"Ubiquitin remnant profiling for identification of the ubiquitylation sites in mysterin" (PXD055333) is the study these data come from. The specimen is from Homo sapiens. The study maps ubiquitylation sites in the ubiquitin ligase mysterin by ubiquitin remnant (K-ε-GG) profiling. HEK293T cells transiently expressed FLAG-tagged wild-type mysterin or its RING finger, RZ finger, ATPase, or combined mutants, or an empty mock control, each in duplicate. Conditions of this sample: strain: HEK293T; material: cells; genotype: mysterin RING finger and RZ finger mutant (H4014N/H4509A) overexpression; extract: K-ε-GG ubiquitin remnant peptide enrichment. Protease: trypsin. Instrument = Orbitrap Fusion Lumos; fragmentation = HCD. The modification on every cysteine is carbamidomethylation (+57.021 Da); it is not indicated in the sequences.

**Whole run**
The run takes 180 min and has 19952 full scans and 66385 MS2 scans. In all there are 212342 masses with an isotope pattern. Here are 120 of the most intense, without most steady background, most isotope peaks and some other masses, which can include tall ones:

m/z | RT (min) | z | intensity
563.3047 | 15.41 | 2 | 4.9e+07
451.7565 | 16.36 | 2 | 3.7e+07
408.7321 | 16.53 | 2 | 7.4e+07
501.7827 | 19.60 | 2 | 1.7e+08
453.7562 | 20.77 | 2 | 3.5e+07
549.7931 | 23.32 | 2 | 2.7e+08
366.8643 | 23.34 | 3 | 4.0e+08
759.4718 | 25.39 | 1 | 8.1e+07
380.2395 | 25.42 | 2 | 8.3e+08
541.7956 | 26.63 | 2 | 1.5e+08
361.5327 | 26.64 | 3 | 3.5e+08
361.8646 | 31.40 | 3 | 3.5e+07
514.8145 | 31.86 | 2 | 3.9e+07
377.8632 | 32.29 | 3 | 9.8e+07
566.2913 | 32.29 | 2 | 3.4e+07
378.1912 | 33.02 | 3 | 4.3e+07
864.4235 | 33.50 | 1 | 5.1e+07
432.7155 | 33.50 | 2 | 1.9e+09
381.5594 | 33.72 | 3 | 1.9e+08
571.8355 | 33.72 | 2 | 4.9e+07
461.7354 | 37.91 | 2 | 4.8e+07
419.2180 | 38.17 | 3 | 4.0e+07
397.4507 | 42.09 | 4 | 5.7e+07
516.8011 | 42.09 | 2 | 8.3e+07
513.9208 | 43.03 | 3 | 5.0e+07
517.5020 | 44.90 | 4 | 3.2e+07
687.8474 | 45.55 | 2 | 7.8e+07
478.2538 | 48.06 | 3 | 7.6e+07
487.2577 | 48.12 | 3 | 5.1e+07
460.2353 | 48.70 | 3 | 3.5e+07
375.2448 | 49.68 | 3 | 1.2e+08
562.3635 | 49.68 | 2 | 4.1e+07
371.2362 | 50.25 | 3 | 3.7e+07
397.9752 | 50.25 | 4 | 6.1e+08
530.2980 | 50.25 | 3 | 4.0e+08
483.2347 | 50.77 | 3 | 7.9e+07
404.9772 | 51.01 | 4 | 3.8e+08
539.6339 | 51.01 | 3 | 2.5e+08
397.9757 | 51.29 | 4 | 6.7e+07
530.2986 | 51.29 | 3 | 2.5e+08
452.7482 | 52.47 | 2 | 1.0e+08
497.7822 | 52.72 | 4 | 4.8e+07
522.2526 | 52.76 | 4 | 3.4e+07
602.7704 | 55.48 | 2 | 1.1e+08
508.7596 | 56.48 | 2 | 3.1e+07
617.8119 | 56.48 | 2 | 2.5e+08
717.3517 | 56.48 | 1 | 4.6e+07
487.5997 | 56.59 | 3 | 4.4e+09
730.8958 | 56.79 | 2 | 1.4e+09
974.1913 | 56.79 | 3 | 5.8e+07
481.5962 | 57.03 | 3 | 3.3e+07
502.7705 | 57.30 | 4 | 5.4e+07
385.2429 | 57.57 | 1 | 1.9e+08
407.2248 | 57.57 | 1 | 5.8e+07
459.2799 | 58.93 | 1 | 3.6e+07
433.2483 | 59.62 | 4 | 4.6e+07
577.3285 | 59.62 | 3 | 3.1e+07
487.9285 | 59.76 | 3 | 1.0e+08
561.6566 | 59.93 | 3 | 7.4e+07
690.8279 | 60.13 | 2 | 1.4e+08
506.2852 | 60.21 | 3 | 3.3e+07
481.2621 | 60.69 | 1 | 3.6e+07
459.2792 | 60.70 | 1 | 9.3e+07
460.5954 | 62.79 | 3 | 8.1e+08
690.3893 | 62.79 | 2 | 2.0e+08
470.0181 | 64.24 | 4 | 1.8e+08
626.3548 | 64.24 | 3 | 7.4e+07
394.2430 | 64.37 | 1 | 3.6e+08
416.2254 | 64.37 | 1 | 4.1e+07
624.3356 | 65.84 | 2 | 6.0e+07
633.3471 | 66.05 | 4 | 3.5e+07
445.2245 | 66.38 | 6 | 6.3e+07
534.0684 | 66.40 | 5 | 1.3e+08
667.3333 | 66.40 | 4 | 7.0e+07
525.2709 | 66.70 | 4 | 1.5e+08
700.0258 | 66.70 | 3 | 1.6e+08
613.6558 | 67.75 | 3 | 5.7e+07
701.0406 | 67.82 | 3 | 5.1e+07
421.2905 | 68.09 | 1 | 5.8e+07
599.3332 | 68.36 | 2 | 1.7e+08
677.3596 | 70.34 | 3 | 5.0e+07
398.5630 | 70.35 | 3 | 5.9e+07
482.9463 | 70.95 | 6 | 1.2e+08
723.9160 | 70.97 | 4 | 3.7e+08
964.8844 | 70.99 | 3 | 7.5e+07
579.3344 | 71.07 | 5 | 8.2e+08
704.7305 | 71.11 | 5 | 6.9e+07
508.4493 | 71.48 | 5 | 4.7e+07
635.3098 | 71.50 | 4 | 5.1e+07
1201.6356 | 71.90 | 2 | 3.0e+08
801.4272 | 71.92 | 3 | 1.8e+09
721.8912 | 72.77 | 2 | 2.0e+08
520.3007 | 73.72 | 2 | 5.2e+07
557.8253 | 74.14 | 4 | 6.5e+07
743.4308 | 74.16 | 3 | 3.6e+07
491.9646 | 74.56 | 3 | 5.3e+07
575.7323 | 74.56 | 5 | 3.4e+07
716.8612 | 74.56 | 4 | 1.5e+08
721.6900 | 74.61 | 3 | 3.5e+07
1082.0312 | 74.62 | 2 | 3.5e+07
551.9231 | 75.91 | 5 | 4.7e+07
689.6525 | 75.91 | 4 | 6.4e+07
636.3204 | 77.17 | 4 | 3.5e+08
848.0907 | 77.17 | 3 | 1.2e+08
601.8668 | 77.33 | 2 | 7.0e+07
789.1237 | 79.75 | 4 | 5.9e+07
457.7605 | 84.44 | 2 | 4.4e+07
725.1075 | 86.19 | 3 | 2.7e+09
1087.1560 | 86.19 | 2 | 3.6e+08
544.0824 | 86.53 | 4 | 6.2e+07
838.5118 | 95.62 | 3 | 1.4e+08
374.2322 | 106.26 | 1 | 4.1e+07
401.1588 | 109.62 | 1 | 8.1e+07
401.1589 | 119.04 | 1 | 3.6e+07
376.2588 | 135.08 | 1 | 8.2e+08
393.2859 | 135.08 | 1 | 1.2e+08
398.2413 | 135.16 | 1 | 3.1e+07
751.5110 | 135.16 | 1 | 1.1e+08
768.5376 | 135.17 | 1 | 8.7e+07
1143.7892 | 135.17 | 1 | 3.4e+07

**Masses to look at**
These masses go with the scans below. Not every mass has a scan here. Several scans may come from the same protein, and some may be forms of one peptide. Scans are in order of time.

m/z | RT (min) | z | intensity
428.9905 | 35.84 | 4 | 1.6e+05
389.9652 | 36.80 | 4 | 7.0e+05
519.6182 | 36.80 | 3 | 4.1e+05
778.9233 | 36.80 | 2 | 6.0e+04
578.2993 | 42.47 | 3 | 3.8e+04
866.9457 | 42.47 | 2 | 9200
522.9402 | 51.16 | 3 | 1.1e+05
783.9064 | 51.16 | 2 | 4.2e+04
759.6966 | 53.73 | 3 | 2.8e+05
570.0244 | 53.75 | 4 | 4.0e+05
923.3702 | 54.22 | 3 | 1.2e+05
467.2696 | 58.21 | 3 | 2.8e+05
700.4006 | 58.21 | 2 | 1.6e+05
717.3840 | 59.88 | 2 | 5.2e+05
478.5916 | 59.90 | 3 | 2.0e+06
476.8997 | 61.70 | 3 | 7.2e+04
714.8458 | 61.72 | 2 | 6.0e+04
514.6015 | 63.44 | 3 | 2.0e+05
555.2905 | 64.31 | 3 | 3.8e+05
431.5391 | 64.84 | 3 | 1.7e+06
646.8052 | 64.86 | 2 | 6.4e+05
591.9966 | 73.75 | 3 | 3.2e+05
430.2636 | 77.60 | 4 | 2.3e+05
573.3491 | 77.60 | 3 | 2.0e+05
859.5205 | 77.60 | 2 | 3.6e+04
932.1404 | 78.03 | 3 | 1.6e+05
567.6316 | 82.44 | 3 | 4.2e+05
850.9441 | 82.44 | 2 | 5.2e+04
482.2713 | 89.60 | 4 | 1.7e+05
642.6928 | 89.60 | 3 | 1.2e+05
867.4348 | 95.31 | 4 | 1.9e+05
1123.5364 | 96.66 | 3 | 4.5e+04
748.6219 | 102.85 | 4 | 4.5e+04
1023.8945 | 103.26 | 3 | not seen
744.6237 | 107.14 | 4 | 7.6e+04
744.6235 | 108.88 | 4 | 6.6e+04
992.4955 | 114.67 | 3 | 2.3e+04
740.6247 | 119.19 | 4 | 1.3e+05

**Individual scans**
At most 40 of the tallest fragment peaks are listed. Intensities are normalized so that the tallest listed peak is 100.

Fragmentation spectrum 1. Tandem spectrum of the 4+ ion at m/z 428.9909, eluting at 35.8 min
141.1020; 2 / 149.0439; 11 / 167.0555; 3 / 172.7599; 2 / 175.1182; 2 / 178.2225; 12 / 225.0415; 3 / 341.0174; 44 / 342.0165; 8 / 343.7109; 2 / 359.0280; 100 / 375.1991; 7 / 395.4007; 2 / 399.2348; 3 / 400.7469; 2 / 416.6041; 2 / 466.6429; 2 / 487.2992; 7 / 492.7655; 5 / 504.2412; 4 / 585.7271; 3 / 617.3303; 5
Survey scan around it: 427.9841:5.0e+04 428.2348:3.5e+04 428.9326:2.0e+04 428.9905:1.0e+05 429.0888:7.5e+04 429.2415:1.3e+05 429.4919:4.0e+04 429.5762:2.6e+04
Candidates, best first:
  RLEAK[GG]QQKLEAER (55%)
  RLEAKQQK[GG]LEAER (35%)
These differ only in where the modification sits.
Protein: Small integral membrane protein 11 (SMIM11, P58511)
Annotated peaks under the best match: y1 at 175.12, y3 at 375.20, y4 at 504.24, y5 at 617.33, b3 at 399.23

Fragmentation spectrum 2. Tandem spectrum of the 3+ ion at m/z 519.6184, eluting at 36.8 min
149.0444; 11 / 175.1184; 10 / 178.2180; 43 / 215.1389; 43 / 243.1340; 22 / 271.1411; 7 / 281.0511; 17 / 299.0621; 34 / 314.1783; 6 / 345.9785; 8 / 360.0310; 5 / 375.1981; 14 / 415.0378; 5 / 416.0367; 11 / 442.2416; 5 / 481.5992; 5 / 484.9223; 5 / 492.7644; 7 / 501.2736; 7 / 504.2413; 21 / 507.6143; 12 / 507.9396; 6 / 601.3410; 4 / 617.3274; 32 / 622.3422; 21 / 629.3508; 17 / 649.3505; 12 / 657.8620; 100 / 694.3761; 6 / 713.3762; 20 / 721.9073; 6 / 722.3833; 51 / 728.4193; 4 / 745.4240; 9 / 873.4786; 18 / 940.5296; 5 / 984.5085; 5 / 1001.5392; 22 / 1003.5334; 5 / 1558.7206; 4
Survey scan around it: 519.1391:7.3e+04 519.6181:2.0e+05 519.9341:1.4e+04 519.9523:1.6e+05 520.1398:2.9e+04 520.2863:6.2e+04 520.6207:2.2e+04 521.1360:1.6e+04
Candidates, best first:
  LEAK[GG]QQKLEAER (99%)
Protein: Small integral membrane protein 11 (SMIM11, P58511)
Annotated peaks: y1 at 175.12, y3 at 375.20, y4 at 504.24, y5 at 617.33, y6 at 745.42, y7 at 873.48, y8 at 1001.54, y8²⁺ at 501.27, y9²⁺ at 622.34, y10²⁺ at 657.86, y11²⁺ at 722.38, b2 at 243.13, b7 at 940.53, y8-NH3 at 984.51, y8-NH3²⁺ at 492.76, y10-NH3²⁺ at 649.35, y11-H2O²⁺ at 713.38, a2 at 215.14, int AK[GG]Q at 442.24

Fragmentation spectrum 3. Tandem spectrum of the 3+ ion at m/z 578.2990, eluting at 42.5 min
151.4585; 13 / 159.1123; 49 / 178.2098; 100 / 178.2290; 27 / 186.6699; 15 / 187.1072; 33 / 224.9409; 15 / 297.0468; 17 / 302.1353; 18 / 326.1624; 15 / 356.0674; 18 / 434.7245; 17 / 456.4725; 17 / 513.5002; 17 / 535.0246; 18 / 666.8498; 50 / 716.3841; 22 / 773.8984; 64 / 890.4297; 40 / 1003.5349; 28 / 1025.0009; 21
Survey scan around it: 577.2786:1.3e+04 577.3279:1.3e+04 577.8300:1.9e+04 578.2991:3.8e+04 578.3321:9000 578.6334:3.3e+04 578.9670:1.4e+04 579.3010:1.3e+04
Candidates, best first:
  SVDVSK[GG]LGASEKNER (90%)
Protein: DnaJ homolog subfamily C member 1 (DNAJC1, Q96KC8)
Annotated peaks: y8 at 890.43, y11²⁺ at 666.85, y12²⁺ at 716.38, y13²⁺ at 773.90, b2 at 187.11, b3 at 302.14, a2 at 159.11

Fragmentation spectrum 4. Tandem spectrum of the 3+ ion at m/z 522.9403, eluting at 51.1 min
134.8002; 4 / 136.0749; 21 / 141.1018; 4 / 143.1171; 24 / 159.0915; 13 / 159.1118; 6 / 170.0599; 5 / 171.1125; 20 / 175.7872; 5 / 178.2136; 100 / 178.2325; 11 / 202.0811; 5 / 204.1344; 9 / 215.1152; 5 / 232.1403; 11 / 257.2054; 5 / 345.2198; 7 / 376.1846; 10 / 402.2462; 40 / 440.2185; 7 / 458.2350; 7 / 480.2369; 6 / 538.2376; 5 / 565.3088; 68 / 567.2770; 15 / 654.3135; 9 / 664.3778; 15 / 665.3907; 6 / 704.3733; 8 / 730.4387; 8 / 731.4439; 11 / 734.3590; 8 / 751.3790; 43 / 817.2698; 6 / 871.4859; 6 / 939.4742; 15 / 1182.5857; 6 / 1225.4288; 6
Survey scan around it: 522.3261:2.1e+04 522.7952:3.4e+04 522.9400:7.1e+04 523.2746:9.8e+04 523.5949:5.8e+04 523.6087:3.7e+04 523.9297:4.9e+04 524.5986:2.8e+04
Candidates, best first:
  VASQK[GG]GMSVYGLGR (99%)
Protein: Calponin-3 (CNN3, Q15417)
Annotated peaks: y2 at 232.14, y4 at 402.25, y5 at 565.31, y6 at 664.38, y9 at 939.47, b2 at 171.11, y2-NH3 at 215.12, a2 at 143.12, int SQK[GG] at 458.24, immonium Y at 136.07

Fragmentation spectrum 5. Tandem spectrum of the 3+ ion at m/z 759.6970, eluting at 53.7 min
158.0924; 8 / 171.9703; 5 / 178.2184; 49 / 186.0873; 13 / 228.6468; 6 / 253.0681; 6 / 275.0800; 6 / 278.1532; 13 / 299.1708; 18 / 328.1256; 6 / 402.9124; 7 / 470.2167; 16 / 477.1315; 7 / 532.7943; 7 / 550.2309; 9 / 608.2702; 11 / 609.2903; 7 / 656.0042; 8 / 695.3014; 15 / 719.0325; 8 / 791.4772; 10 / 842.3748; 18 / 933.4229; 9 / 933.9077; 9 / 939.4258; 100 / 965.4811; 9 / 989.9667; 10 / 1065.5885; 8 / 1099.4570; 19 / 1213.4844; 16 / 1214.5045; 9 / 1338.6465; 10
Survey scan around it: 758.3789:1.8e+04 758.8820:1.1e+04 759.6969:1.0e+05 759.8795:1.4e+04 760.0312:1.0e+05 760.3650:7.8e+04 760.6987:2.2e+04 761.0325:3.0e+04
Candidates, best first:
  NALIHK[GG]SSVNCPFSSQDMK (99%)
Protein: ATP-dependent RNA helicase A (DHX9, Q08211)
Annotated peaks: y2 at 278.15, y5 at 608.27, y6 at 695.30, y7 at 842.37, y8 at 939.43, y8²⁺ at 470.22, y9 at 1099.46, y9²⁺ at 550.23, y10 at 1213.48, y15²⁺ at 933.42, y16²⁺ at 989.97, b2 at 186.09, b3 at 299.17, b9²⁺ at 532.79, b11 at 1338.65, a2 at 158.09, int NC at 275.08

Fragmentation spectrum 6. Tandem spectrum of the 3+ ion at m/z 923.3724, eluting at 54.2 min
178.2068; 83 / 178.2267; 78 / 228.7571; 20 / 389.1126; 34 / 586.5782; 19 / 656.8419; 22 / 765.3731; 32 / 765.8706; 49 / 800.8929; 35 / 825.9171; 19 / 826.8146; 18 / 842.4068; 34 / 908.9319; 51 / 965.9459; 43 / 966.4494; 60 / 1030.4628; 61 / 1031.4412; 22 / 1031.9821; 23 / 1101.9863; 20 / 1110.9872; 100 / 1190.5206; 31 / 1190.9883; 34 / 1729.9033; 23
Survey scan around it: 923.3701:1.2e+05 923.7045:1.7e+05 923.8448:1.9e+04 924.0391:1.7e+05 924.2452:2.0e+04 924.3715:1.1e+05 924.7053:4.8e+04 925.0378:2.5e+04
Candidates, best first: no confident match

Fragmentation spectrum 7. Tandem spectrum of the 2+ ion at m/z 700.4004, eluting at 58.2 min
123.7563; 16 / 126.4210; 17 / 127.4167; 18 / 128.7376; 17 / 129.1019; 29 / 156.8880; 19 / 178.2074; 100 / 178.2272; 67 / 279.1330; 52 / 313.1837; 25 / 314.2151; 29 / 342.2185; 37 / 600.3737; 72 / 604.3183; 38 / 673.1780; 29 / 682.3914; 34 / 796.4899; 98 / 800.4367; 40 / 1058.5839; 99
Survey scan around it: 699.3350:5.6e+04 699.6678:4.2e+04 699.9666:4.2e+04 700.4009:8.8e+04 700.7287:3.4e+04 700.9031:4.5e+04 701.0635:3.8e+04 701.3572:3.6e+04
Candidates, best first:
  K[GG]VFDPVPVGVTK (90%)
Protein: ATP-dependent RNA helicase A (DHX9, Q08211)
Annotated peaks: y6 at 600.37, y8 at 796.49, y10 at 1058.58, b2 at 342.22, b4 at 604.32, b6 at 800.44, y1-H2O at 129.10, a2 at 314.22

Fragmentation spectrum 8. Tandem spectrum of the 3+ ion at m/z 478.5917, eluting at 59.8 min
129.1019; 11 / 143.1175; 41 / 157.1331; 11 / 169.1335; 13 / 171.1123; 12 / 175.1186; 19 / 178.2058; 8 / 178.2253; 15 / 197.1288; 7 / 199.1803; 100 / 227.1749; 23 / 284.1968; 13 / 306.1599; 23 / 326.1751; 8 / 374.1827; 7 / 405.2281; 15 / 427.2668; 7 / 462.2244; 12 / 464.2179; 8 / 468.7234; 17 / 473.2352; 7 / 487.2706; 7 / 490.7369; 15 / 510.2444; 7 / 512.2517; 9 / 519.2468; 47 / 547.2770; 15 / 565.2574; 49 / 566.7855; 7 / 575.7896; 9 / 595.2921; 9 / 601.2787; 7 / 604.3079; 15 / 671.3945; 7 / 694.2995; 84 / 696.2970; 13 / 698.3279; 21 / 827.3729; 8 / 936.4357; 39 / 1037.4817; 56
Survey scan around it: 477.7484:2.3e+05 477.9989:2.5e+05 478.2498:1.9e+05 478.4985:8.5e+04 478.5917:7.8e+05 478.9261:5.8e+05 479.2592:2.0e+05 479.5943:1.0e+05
Candidates, best first:
  LLGITK[GG]ECVMR (99%)
Protein: Talin-1 (TLN1, Q9Y490)
Annotated peaks: y1 at 175.12, y2 at 306.16, y3 at 405.23, y4 at 565.26, y5 at 694.30, y6 at 936.44, y6²⁺ at 468.72, y7 at 1037.48, y7²⁺ at 519.25, y8²⁺ at 575.79, b2 at 227.17, b3 at 284.20, y7-H2O²⁺ at 510.24, y8-H2O²⁺ at 566.79, y9-H2O²⁺ at 595.29, a2 at 199.18, int LG-CO at 143.12, int LG at 171.11, int TK[GG]E at 473.24

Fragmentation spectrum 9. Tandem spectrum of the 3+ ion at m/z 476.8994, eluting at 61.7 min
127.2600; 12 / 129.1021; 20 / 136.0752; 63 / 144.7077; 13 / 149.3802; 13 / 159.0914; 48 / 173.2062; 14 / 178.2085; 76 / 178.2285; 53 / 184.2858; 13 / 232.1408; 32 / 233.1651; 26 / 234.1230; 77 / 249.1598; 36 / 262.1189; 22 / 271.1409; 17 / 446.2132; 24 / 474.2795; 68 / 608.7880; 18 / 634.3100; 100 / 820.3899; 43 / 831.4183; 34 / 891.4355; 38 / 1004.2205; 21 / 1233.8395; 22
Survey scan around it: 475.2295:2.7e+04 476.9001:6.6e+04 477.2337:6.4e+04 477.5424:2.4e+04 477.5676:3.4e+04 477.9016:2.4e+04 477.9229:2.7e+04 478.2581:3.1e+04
Candidates, best first:
  NFLYAWCGK[GG]R (99%)
Protein: ATP-dependent RNA helicase A (DHX9, Q08211)
Annotated peaks: y3 at 474.28, y4 at 634.31, y5 at 820.39, y6 at 891.44, y6²⁺ at 446.21, b2 at 262.12, a2 at 234.12, immonium Y at 136.08, immonium W at 159.09

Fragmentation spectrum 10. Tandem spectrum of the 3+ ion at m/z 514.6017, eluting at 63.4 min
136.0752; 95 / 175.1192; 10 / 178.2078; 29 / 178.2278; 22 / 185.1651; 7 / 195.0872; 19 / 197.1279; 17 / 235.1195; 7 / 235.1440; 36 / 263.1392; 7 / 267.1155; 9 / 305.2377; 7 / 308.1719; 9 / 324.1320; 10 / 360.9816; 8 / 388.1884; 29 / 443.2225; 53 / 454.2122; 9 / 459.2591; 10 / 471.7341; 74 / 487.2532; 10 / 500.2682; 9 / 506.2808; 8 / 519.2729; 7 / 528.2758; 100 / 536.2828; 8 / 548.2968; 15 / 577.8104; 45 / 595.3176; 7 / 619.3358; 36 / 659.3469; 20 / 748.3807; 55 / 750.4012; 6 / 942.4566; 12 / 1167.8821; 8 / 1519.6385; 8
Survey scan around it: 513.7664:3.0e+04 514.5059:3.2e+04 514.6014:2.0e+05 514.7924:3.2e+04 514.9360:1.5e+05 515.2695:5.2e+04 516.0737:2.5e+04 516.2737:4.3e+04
Candidates, best first:
  [Gln->pyro-Glu]-QLYVLGHEAMK[GG]R (99%)
Protein: Ubiquitin-like modifier-activating enzyme 1 (UBA1, P22314)
Annotated peaks: y1 at 175.12, y3 at 548.30, y4 at 619.34, y5 at 748.38, y6²⁺ at 443.22, y7 at 942.46, y7²⁺ at 471.73, y8²⁺ at 528.28, y9²⁺ at 577.81, y10²⁺ at 659.35, b3 at 388.19, b4 at 487.25, y8-H2O²⁺ at 519.27, a2 at 197.13, a4 at 459.26, int GH at 195.09, int YV-CO at 235.14, int YV at 263.14, int LGH at 308.17, int GHE at 324.13, immonium Y at 136.08

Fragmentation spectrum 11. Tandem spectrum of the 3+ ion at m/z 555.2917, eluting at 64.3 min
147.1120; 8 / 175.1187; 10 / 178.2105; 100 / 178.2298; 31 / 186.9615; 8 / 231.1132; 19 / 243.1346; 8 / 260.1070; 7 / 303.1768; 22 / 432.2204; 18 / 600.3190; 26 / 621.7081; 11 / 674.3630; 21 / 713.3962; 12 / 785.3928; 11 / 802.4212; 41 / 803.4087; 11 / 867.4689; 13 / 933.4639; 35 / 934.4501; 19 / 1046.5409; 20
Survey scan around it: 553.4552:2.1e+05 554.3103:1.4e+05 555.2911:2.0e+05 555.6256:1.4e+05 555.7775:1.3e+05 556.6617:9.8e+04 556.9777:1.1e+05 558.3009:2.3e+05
Candidates, best first:
  QFLTQLMQK[GG]EQR (99%)
Protein: Splicing factor 3A subunit 1 (SF3A1, Q15459)
Annotated peaks: y1 at 175.12, y2 at 303.18, y3 at 432.22, y4 at 674.36, y5 at 802.42, y6 at 933.46, y7 at 1046.54, y5-NH3 at 785.39, b5-H2O at 600.32, b6-H2O at 713.40, int MQ at 260.11

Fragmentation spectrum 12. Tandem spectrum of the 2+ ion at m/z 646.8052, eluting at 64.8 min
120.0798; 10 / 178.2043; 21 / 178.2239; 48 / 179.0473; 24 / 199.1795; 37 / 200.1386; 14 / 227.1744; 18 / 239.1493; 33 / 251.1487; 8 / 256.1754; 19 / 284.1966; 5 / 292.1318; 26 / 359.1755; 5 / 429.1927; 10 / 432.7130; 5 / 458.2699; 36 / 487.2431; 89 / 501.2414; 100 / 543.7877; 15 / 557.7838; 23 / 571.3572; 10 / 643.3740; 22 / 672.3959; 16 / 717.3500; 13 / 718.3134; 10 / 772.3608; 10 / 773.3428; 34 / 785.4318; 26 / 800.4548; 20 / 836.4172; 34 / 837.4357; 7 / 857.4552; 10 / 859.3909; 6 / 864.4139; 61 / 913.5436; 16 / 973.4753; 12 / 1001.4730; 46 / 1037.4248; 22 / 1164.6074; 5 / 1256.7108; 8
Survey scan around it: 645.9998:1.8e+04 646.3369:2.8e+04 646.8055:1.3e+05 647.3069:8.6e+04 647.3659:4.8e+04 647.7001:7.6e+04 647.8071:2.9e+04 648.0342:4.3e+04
Candidates, best first:
  VRPGFCFHLC (99%)
Protein: ATP-dependent RNA helicase A (DHX9, Q08211)
Annotated peaks: y1 at 179.05, y2 at 292.13, y3 at 429.19, y8 at 1037.42, b2 at 256.18, b6 at 717.35, b6²⁺ at 359.18, b7 at 864.41, b7²⁺ at 432.71, b8 at 1001.47, b8²⁺ at 501.24, b9²⁺ at 557.78, b2-NH3 at 239.15, a7 at 836.42, a8 at 973.48, int HL at 251.15, immonium F at 120.08

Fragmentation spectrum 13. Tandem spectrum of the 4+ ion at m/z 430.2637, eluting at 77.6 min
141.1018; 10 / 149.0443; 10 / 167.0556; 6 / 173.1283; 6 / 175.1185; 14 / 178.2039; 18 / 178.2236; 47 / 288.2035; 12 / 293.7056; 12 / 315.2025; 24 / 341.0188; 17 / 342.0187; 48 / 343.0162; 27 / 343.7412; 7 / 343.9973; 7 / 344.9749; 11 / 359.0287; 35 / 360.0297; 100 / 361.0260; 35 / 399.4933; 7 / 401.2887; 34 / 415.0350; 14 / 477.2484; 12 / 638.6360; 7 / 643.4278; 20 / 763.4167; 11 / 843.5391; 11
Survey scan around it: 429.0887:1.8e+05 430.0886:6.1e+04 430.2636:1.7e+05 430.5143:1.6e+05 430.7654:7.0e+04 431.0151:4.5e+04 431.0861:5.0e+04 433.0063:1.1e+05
Candidates, best first:
  TPLHEIALSIK[GG]LLR (90%)
Protein: ATP-dependent RNA helicase A (DHX9, Q08211)
Annotated peaks: y1 at 175.12, y2 at 288.20, y3 at 401.29, y4 at 643.43, y6 at 843.54

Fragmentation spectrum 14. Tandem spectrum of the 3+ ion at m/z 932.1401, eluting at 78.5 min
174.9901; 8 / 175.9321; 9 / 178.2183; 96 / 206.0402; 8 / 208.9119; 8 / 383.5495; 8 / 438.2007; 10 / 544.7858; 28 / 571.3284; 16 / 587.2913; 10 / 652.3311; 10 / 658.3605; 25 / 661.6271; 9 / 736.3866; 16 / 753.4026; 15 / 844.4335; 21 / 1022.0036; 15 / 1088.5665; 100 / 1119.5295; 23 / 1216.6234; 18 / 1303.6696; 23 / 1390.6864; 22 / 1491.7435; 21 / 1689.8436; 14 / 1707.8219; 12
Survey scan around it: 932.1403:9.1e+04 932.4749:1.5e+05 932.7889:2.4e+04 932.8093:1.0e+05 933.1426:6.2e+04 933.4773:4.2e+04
Candidates, best first:
  QLLHNFPPDQLTSSGAPFWSGPK[GG]R (90%)
Protein: Ubiquitin-like modifier-activating enzyme 1 (UBA1, P22314)
Annotated peaks: y4 at 571.33, y5 at 658.36, y6 at 844.43, y8 at 1088.57, y8²⁺ at 544.79, y10 at 1216.62, y12 at 1390.69, b6 at 753.40, b11 at 1303.67, b11²⁺ at 652.33, b13 at 1491.74, b6-NH3 at 736.39, b10-NH3²⁺ at 587.29, b16-NH3 at 1689.84

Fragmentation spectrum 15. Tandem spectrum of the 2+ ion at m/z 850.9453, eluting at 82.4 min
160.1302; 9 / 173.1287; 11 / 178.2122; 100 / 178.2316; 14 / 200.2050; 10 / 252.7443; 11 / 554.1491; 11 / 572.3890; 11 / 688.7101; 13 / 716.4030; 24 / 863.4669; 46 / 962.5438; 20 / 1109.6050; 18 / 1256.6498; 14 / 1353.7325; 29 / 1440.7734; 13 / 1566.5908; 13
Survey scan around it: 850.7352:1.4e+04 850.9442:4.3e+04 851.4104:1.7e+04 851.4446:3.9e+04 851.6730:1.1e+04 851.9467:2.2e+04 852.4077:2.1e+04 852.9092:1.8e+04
Candidates, best first:
  YPSPFFVFGEK[GG]IR (99%)
Protein: ATP-dependent RNA helicase A (DHX9, Q08211)
Annotated peaks: y5 at 716.40, y6 at 863.47, y7 at 962.54, y8 at 1109.61, y10 at 1353.73, y11 at 1440.77

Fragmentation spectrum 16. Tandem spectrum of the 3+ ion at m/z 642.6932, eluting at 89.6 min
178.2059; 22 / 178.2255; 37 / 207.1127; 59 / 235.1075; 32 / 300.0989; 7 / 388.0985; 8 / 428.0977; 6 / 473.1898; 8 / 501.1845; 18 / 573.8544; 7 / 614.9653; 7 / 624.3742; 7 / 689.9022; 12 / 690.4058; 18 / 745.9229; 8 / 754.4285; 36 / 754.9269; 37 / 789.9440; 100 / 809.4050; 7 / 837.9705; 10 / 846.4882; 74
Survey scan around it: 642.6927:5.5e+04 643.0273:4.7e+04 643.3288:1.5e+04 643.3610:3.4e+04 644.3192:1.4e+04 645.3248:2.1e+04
Candidates, best first:
  SFIAEMTIYIKQLGRR (90%)
Protein: ATP-dependent RNA helicase A (DHX9, Q08211)
Annotated peaks: y9²⁺ at 573.85, y10²⁺ at 624.37, y11²⁺ at 689.90, y12²⁺ at 754.43, y13²⁺ at 789.94, y14²⁺ at 846.49, b2 at 235.11, y12-NH3²⁺ at 745.92, y14-NH3²⁺ at 837.97, a2 at 207.11, y11²⁺+i at 690.41, y12²⁺+i at 754.93

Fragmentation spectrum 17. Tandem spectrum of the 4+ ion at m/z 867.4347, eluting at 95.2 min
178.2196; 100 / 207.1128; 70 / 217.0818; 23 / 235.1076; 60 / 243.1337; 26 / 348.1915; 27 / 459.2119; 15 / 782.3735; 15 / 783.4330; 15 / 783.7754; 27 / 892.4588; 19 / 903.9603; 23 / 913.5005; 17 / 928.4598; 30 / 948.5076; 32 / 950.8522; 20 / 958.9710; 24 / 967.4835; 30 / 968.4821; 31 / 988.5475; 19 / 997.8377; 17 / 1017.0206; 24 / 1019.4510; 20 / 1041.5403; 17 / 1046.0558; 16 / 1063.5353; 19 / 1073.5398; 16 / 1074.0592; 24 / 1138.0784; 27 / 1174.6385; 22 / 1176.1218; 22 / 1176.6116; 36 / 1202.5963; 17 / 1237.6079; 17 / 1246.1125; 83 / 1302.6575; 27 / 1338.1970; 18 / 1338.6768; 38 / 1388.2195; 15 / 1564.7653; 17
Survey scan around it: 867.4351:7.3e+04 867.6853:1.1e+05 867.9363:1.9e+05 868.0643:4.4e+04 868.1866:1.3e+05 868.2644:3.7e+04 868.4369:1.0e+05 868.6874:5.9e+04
Candidates, best first:
  AYLESEVAISEELVQK[GG]YSNSALGHVNCTIK (90%)
Protein: Isoform B of Reticulon-4 (RTN4, Q9NQC3-2) (or a close relative)
Annotated peaks: y8 at 928.46, y9 at 1041.54, y14²⁺ at 782.37, y16²⁺ at 967.48, y17²⁺ at 1017.02, y18²⁺ at 1073.54, y19²⁺ at 1138.08, y20²⁺ at 1202.60, y21²⁺ at 1246.11, y22²⁺ at 1302.66, y23²⁺ at 1338.20, y23³⁺ at 892.46, y25³⁺ at 968.48, b2 at 235.11, b3 at 348.19, b10 at 1063.54, y16-NH3²⁺ at 958.97, y21-NH3²⁺ at 1237.61, a2 at 207.11, int ES at 217.08, int LE at 243.13, int LESE at 459.21

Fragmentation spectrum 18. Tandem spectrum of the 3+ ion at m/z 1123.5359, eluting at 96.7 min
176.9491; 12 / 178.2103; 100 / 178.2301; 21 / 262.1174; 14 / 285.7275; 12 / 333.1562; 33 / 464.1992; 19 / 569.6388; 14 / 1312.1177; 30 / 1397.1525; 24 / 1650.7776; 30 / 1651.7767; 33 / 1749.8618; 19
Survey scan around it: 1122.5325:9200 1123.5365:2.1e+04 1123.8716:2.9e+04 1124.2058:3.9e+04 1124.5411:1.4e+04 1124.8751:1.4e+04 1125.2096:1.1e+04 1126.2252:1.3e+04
Candidates, best first:
  NFAMIGLGCGEGGEIIVTDMDTIEK[GG]SNLNR (60%)
Protein: Ubiquitin-like modifier-activating enzyme 1 (UBA1, P22314), if the peptide is right
Annotated peaks: y13 at 1650.78, y14 at 1749.86, b2 at 262.12, b3 at 333.16, b4 at 464.20, y13+i at 1651.78

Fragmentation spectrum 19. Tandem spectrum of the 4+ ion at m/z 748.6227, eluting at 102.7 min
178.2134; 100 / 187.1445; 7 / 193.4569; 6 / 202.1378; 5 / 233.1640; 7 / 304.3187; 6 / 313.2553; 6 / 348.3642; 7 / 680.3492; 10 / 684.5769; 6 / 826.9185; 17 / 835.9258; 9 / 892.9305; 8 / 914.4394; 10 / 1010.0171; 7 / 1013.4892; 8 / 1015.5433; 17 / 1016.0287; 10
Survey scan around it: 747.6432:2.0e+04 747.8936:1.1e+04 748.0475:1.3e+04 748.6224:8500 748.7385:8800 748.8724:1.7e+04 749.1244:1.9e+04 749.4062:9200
Candidates, best first:
  TEHKLEITM[Oxidation]LSQGVSMLYSFFM[Oxidation]PAAK (45%)
  TEHKLEITMLSQGVSM[Oxidation]LYSFFM[Oxidation]PAAK (15%)
These differ only in where the modification sits.
Protein: Ubiquitin-like modifier-activating enzyme 1 (UBA1, P22314), if the peptide is right
Annotated peaks under the best match: y6 at 680.35, y8 at 914.44, b15²⁺ at 835.93, b15-H2O²⁺ at 826.92, b16-NH3²⁺ at 892.93

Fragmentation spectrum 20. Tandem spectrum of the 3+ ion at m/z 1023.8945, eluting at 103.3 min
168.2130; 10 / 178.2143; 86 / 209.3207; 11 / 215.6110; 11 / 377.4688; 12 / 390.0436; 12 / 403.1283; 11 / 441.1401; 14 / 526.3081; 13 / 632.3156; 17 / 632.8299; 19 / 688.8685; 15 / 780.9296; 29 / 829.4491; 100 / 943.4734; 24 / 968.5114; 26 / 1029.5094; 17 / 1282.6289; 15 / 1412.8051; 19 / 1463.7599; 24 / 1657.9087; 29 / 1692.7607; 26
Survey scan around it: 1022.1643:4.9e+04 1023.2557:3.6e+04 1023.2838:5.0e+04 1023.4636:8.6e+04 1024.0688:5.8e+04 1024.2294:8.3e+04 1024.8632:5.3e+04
Candidates, best first:
  LGGIGQFLAK[GG]AIEPPPLDAVIEAEHTLR (60%)
Protein: ATP-dependent RNA helicase A (DHX9, Q08211), if the peptide is right
Annotated peaks: y8 at 968.51, y13 at 1463.76, y14²⁺ at 780.93, y15 at 1657.91, y15²⁺ at 829.45, b6 at 526.31, b13 at 1412.81

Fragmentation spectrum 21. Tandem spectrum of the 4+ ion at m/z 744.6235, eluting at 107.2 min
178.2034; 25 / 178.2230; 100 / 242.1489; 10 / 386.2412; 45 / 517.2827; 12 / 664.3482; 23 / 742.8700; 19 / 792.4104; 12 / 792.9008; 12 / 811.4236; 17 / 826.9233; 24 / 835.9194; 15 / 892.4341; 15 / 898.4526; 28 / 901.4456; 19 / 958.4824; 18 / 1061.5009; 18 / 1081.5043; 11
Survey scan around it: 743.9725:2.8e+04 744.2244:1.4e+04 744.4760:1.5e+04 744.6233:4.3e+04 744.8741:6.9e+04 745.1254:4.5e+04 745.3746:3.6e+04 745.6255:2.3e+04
Candidates, best first:
  TEHKLEITM[Oxidation]LSQGVSMLYSFFMPAAK (90%)
Protein: Ubiquitin-like modifier-activating enzyme 1 (UBA1, P22314)
Annotated peaks: y4 at 386.24, y5 at 517.28, y6 at 664.35, y7 at 811.42, y8 at 898.45, y9 at 1061.50, b13²⁺ at 742.87, b14²⁺ at 792.41, b15²⁺ at 835.92, b16²⁺ at 901.45, b15-H2O²⁺ at 826.92, b16-H2O²⁺ at 892.43

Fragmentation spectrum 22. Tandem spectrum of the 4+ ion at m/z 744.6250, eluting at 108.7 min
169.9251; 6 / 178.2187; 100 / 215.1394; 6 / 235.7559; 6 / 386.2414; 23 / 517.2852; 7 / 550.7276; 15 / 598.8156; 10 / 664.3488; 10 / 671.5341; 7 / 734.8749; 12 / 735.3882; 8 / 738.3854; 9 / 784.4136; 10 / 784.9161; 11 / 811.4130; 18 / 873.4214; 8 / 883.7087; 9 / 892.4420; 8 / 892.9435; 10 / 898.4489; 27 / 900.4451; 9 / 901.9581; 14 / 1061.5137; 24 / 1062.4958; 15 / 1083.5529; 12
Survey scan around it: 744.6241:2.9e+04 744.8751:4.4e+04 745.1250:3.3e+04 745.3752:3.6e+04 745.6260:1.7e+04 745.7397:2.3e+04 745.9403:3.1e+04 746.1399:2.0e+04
The same precursor as scan 21, but 2 min later. A modification may sit on another residue here, which would move the fragments between the two sites. The peaks in common include that scan's y4, y5, y6, y7, y8 and y9.
Candidates, best first:
  TEHKLEITMLSQGVSM[Oxidation]LYSFFMPAAK (90%)
Protein: Ubiquitin-like modifier-activating enzyme 1 (UBA1, P22314)
Annotated peaks: y4 at 386.24, y5 at 517.29, y6 at 664.35, y7 at 811.41, y8 at 898.45, y9 at 1061.51, b6 at 738.39, b9 at 1083.55, b10²⁺ at 598.82, b13²⁺ at 734.87, b14²⁺ at 784.41, b16-H2O²⁺ at 892.44, b16-NH3²⁺ at 892.94, int IT at 215.14, b14²⁺+i at 784.92

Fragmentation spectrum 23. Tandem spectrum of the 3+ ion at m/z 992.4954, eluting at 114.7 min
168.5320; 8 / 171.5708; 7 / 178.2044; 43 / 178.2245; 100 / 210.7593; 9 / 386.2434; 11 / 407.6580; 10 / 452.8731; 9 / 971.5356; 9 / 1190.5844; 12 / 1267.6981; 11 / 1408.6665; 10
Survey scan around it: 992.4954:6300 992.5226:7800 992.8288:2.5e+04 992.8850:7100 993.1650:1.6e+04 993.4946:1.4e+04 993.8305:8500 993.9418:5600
Candidates, best first:
  TEHKLEITMLSQGVSMLYSFFM[Oxidation]PAAK (55%)
Protein: Ubiquitin-like modifier-activating enzyme 1 (UBA1, P22314), if the peptide is right
Annotated peaks: y4 at 386.24, y10 at 1190.58, y12 at 1408.67

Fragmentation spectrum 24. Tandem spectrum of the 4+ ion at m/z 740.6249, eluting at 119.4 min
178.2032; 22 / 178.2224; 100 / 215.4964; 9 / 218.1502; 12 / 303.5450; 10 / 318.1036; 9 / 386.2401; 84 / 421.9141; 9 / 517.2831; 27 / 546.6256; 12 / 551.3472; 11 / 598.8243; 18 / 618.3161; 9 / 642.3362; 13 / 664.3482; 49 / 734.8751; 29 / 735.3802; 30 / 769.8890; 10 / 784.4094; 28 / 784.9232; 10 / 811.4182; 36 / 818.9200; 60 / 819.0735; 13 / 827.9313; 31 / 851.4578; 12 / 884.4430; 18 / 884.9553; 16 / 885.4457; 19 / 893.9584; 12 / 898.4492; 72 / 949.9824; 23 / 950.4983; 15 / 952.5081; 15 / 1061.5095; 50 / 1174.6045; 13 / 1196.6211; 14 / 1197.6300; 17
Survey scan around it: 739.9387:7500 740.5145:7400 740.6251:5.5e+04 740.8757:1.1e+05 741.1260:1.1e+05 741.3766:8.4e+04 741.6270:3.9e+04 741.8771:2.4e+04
Compared with scan 21, this peptide measures about 15.99 Da lighter. Recurring here: that scan's y4, y5, y6, y7, y8 and y9. Moved by the same mass, divided by the ion's charge: that scan's b13²⁺ to 734.88, b14²⁺ to 784.41, b15²⁺ to 827.93.
Candidates, best first:
  TEHKLEITMLSQGVSMLYSFFMPAAK (99%)
Protein: Ubiquitin-like modifier-activating enzyme 1 (UBA1, P22314)
Annotated peaks: y2 at 218.15, y4 at 386.24, y5 at 517.28, y6 at 664.35, y7 at 811.42, y8 at 898.45, y9 at 1061.51, y10 at 1174.60, b7 at 851.46, b8 at 952.51, b10 at 1196.62, b10²⁺ at 598.82, b11²⁺ at 642.34, b13²⁺ at 734.88, b14²⁺ at 784.41, b15²⁺ at 827.93, b17²⁺ at 949.98, b15-H2O²⁺ at 818.92, b16-H2O²⁺ at 884.44, b13²⁺+i at 735.38, b10+i at 1197.63

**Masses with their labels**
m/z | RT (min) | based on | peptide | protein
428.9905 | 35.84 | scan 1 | RLEAK[GG]QQKLEAER (site uncertain) | SMIM11
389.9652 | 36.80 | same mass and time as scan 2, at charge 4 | LEAK[GG]QQKLEAER | SMIM11
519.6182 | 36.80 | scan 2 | LEAK[GG]QQKLEAER | SMIM11
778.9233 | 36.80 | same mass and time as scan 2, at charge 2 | LEAK[GG]QQKLEAER | SMIM11
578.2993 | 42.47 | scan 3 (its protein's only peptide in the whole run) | SVDVSK[GG]LGASEKNER | DNAJC1 (rests on one peptide)
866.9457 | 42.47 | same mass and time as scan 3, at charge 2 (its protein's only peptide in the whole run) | SVDVSK[GG]LGASEKNER | DNAJC1 (rests on one peptide)
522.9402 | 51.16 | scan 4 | VASQK[GG]GMSVYGLGR | CNN3
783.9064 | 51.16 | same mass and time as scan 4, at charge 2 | VASQK[GG]GMSVYGLGR | CNN3
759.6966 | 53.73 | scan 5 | NALIHK[GG]SSVNCPFSSQDMK | DHX9
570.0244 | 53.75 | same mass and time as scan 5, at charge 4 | NALIHK[GG]SSVNCPFSSQDMK | DHX9
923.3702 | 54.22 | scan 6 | no label | -
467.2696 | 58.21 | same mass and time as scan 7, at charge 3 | K[GG]VFDPVPVGVTK | DHX9
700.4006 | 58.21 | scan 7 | K[GG]VFDPVPVGVTK | DHX9
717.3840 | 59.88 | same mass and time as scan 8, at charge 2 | LLGITK[GG]ECVMR | TLN1
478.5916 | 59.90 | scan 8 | LLGITK[GG]ECVMR | TLN1
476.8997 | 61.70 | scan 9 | NFLYAWCGK[GG]R | DHX9
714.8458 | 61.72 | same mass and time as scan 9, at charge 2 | NFLYAWCGK[GG]R | DHX9
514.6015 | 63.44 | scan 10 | [Gln->pyro-Glu]-QLYVLGHEAMK[GG]R | UBA1
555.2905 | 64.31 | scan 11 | QFLTQLMQK[GG]EQR | SF3A1
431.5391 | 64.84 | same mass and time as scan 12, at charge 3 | VRPGFCFHLC | DHX9
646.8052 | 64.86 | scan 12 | VRPGFCFHLC | DHX9
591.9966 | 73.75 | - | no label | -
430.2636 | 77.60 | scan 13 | TPLHEIALSIK[GG]LLR | DHX9
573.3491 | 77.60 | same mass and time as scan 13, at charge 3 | TPLHEIALSIK[GG]LLR | DHX9
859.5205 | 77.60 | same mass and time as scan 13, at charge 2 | TPLHEIALSIK[GG]LLR | DHX9
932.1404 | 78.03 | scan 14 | QLLHNFPPDQLTSSGAPFWSGPK[GG]R | UBA1
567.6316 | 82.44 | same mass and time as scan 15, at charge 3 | YPSPFFVFGEK[GG]IR | DHX9
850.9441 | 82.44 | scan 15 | YPSPFFVFGEK[GG]IR | DHX9
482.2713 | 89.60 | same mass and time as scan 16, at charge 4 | SFIAEMTIYIKQLGRR | DHX9
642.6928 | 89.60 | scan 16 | SFIAEMTIYIKQLGRR | DHX9
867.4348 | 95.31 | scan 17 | AYLESEVAISEELVQK[GG]YSNSALGHVNCTIK | RTN4 (or a close relative)
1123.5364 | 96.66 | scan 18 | NFAMIGLGCGEGGEIIVTDMDTIEK[GG]SNLNR (uncertain) | UBA1, if the peptide is right
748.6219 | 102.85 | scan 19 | TEHKLEITM[Oxidation]LSQGVSMLYSFFM[Oxidation]PAAK (only a guess) | UBA1, if the peptide is right
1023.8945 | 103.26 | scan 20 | LGGIGQFLAK[GG]AIEPPPLDAVIEAEHTLR (uncertain) | DHX9, if the peptide is right
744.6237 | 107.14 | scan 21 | TEHKLEITM[Oxidation]LSQGVSMLYSFFMPAAK | UBA1
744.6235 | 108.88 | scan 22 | TEHKLEITMLSQGVSM[Oxidation]LYSFFMPAAK | UBA1
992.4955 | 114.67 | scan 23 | TEHKLEITMLSQGVSMLYSFFM[Oxidation]PAAK (uncertain) | UBA1, if the peptide is right
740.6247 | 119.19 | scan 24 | TEHKLEITMLSQGVSMLYSFFMPAAK | UBA1

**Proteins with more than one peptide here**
- Scans 1 and 2: 2 peptides of Small integral membrane protein 11 (SMIM11, P58511). These scans cover residues 37-49 of its 58 residues.
- Scans 5, 7, 9, 12, 13, 15 and 16: 7 peptides of ATP-dependent RNA helicase A (DHX9, Q08211). These scans cover residues 6-15, 210-225, 697-708, 768-777, 796-809 and 1019-1050 of its 1270 residues. Scan 20 may belong here too.
- Scans 10, 14, 21, 22 and 24: 3 peptides of Ubiquitin-like modifier-activating enzyme 1 (UBA1, P22314). These scans cover residues 58-69, 724-747 and 981-1006 of its 1058 residues. Scans 18, 19 and 23 may belong here too.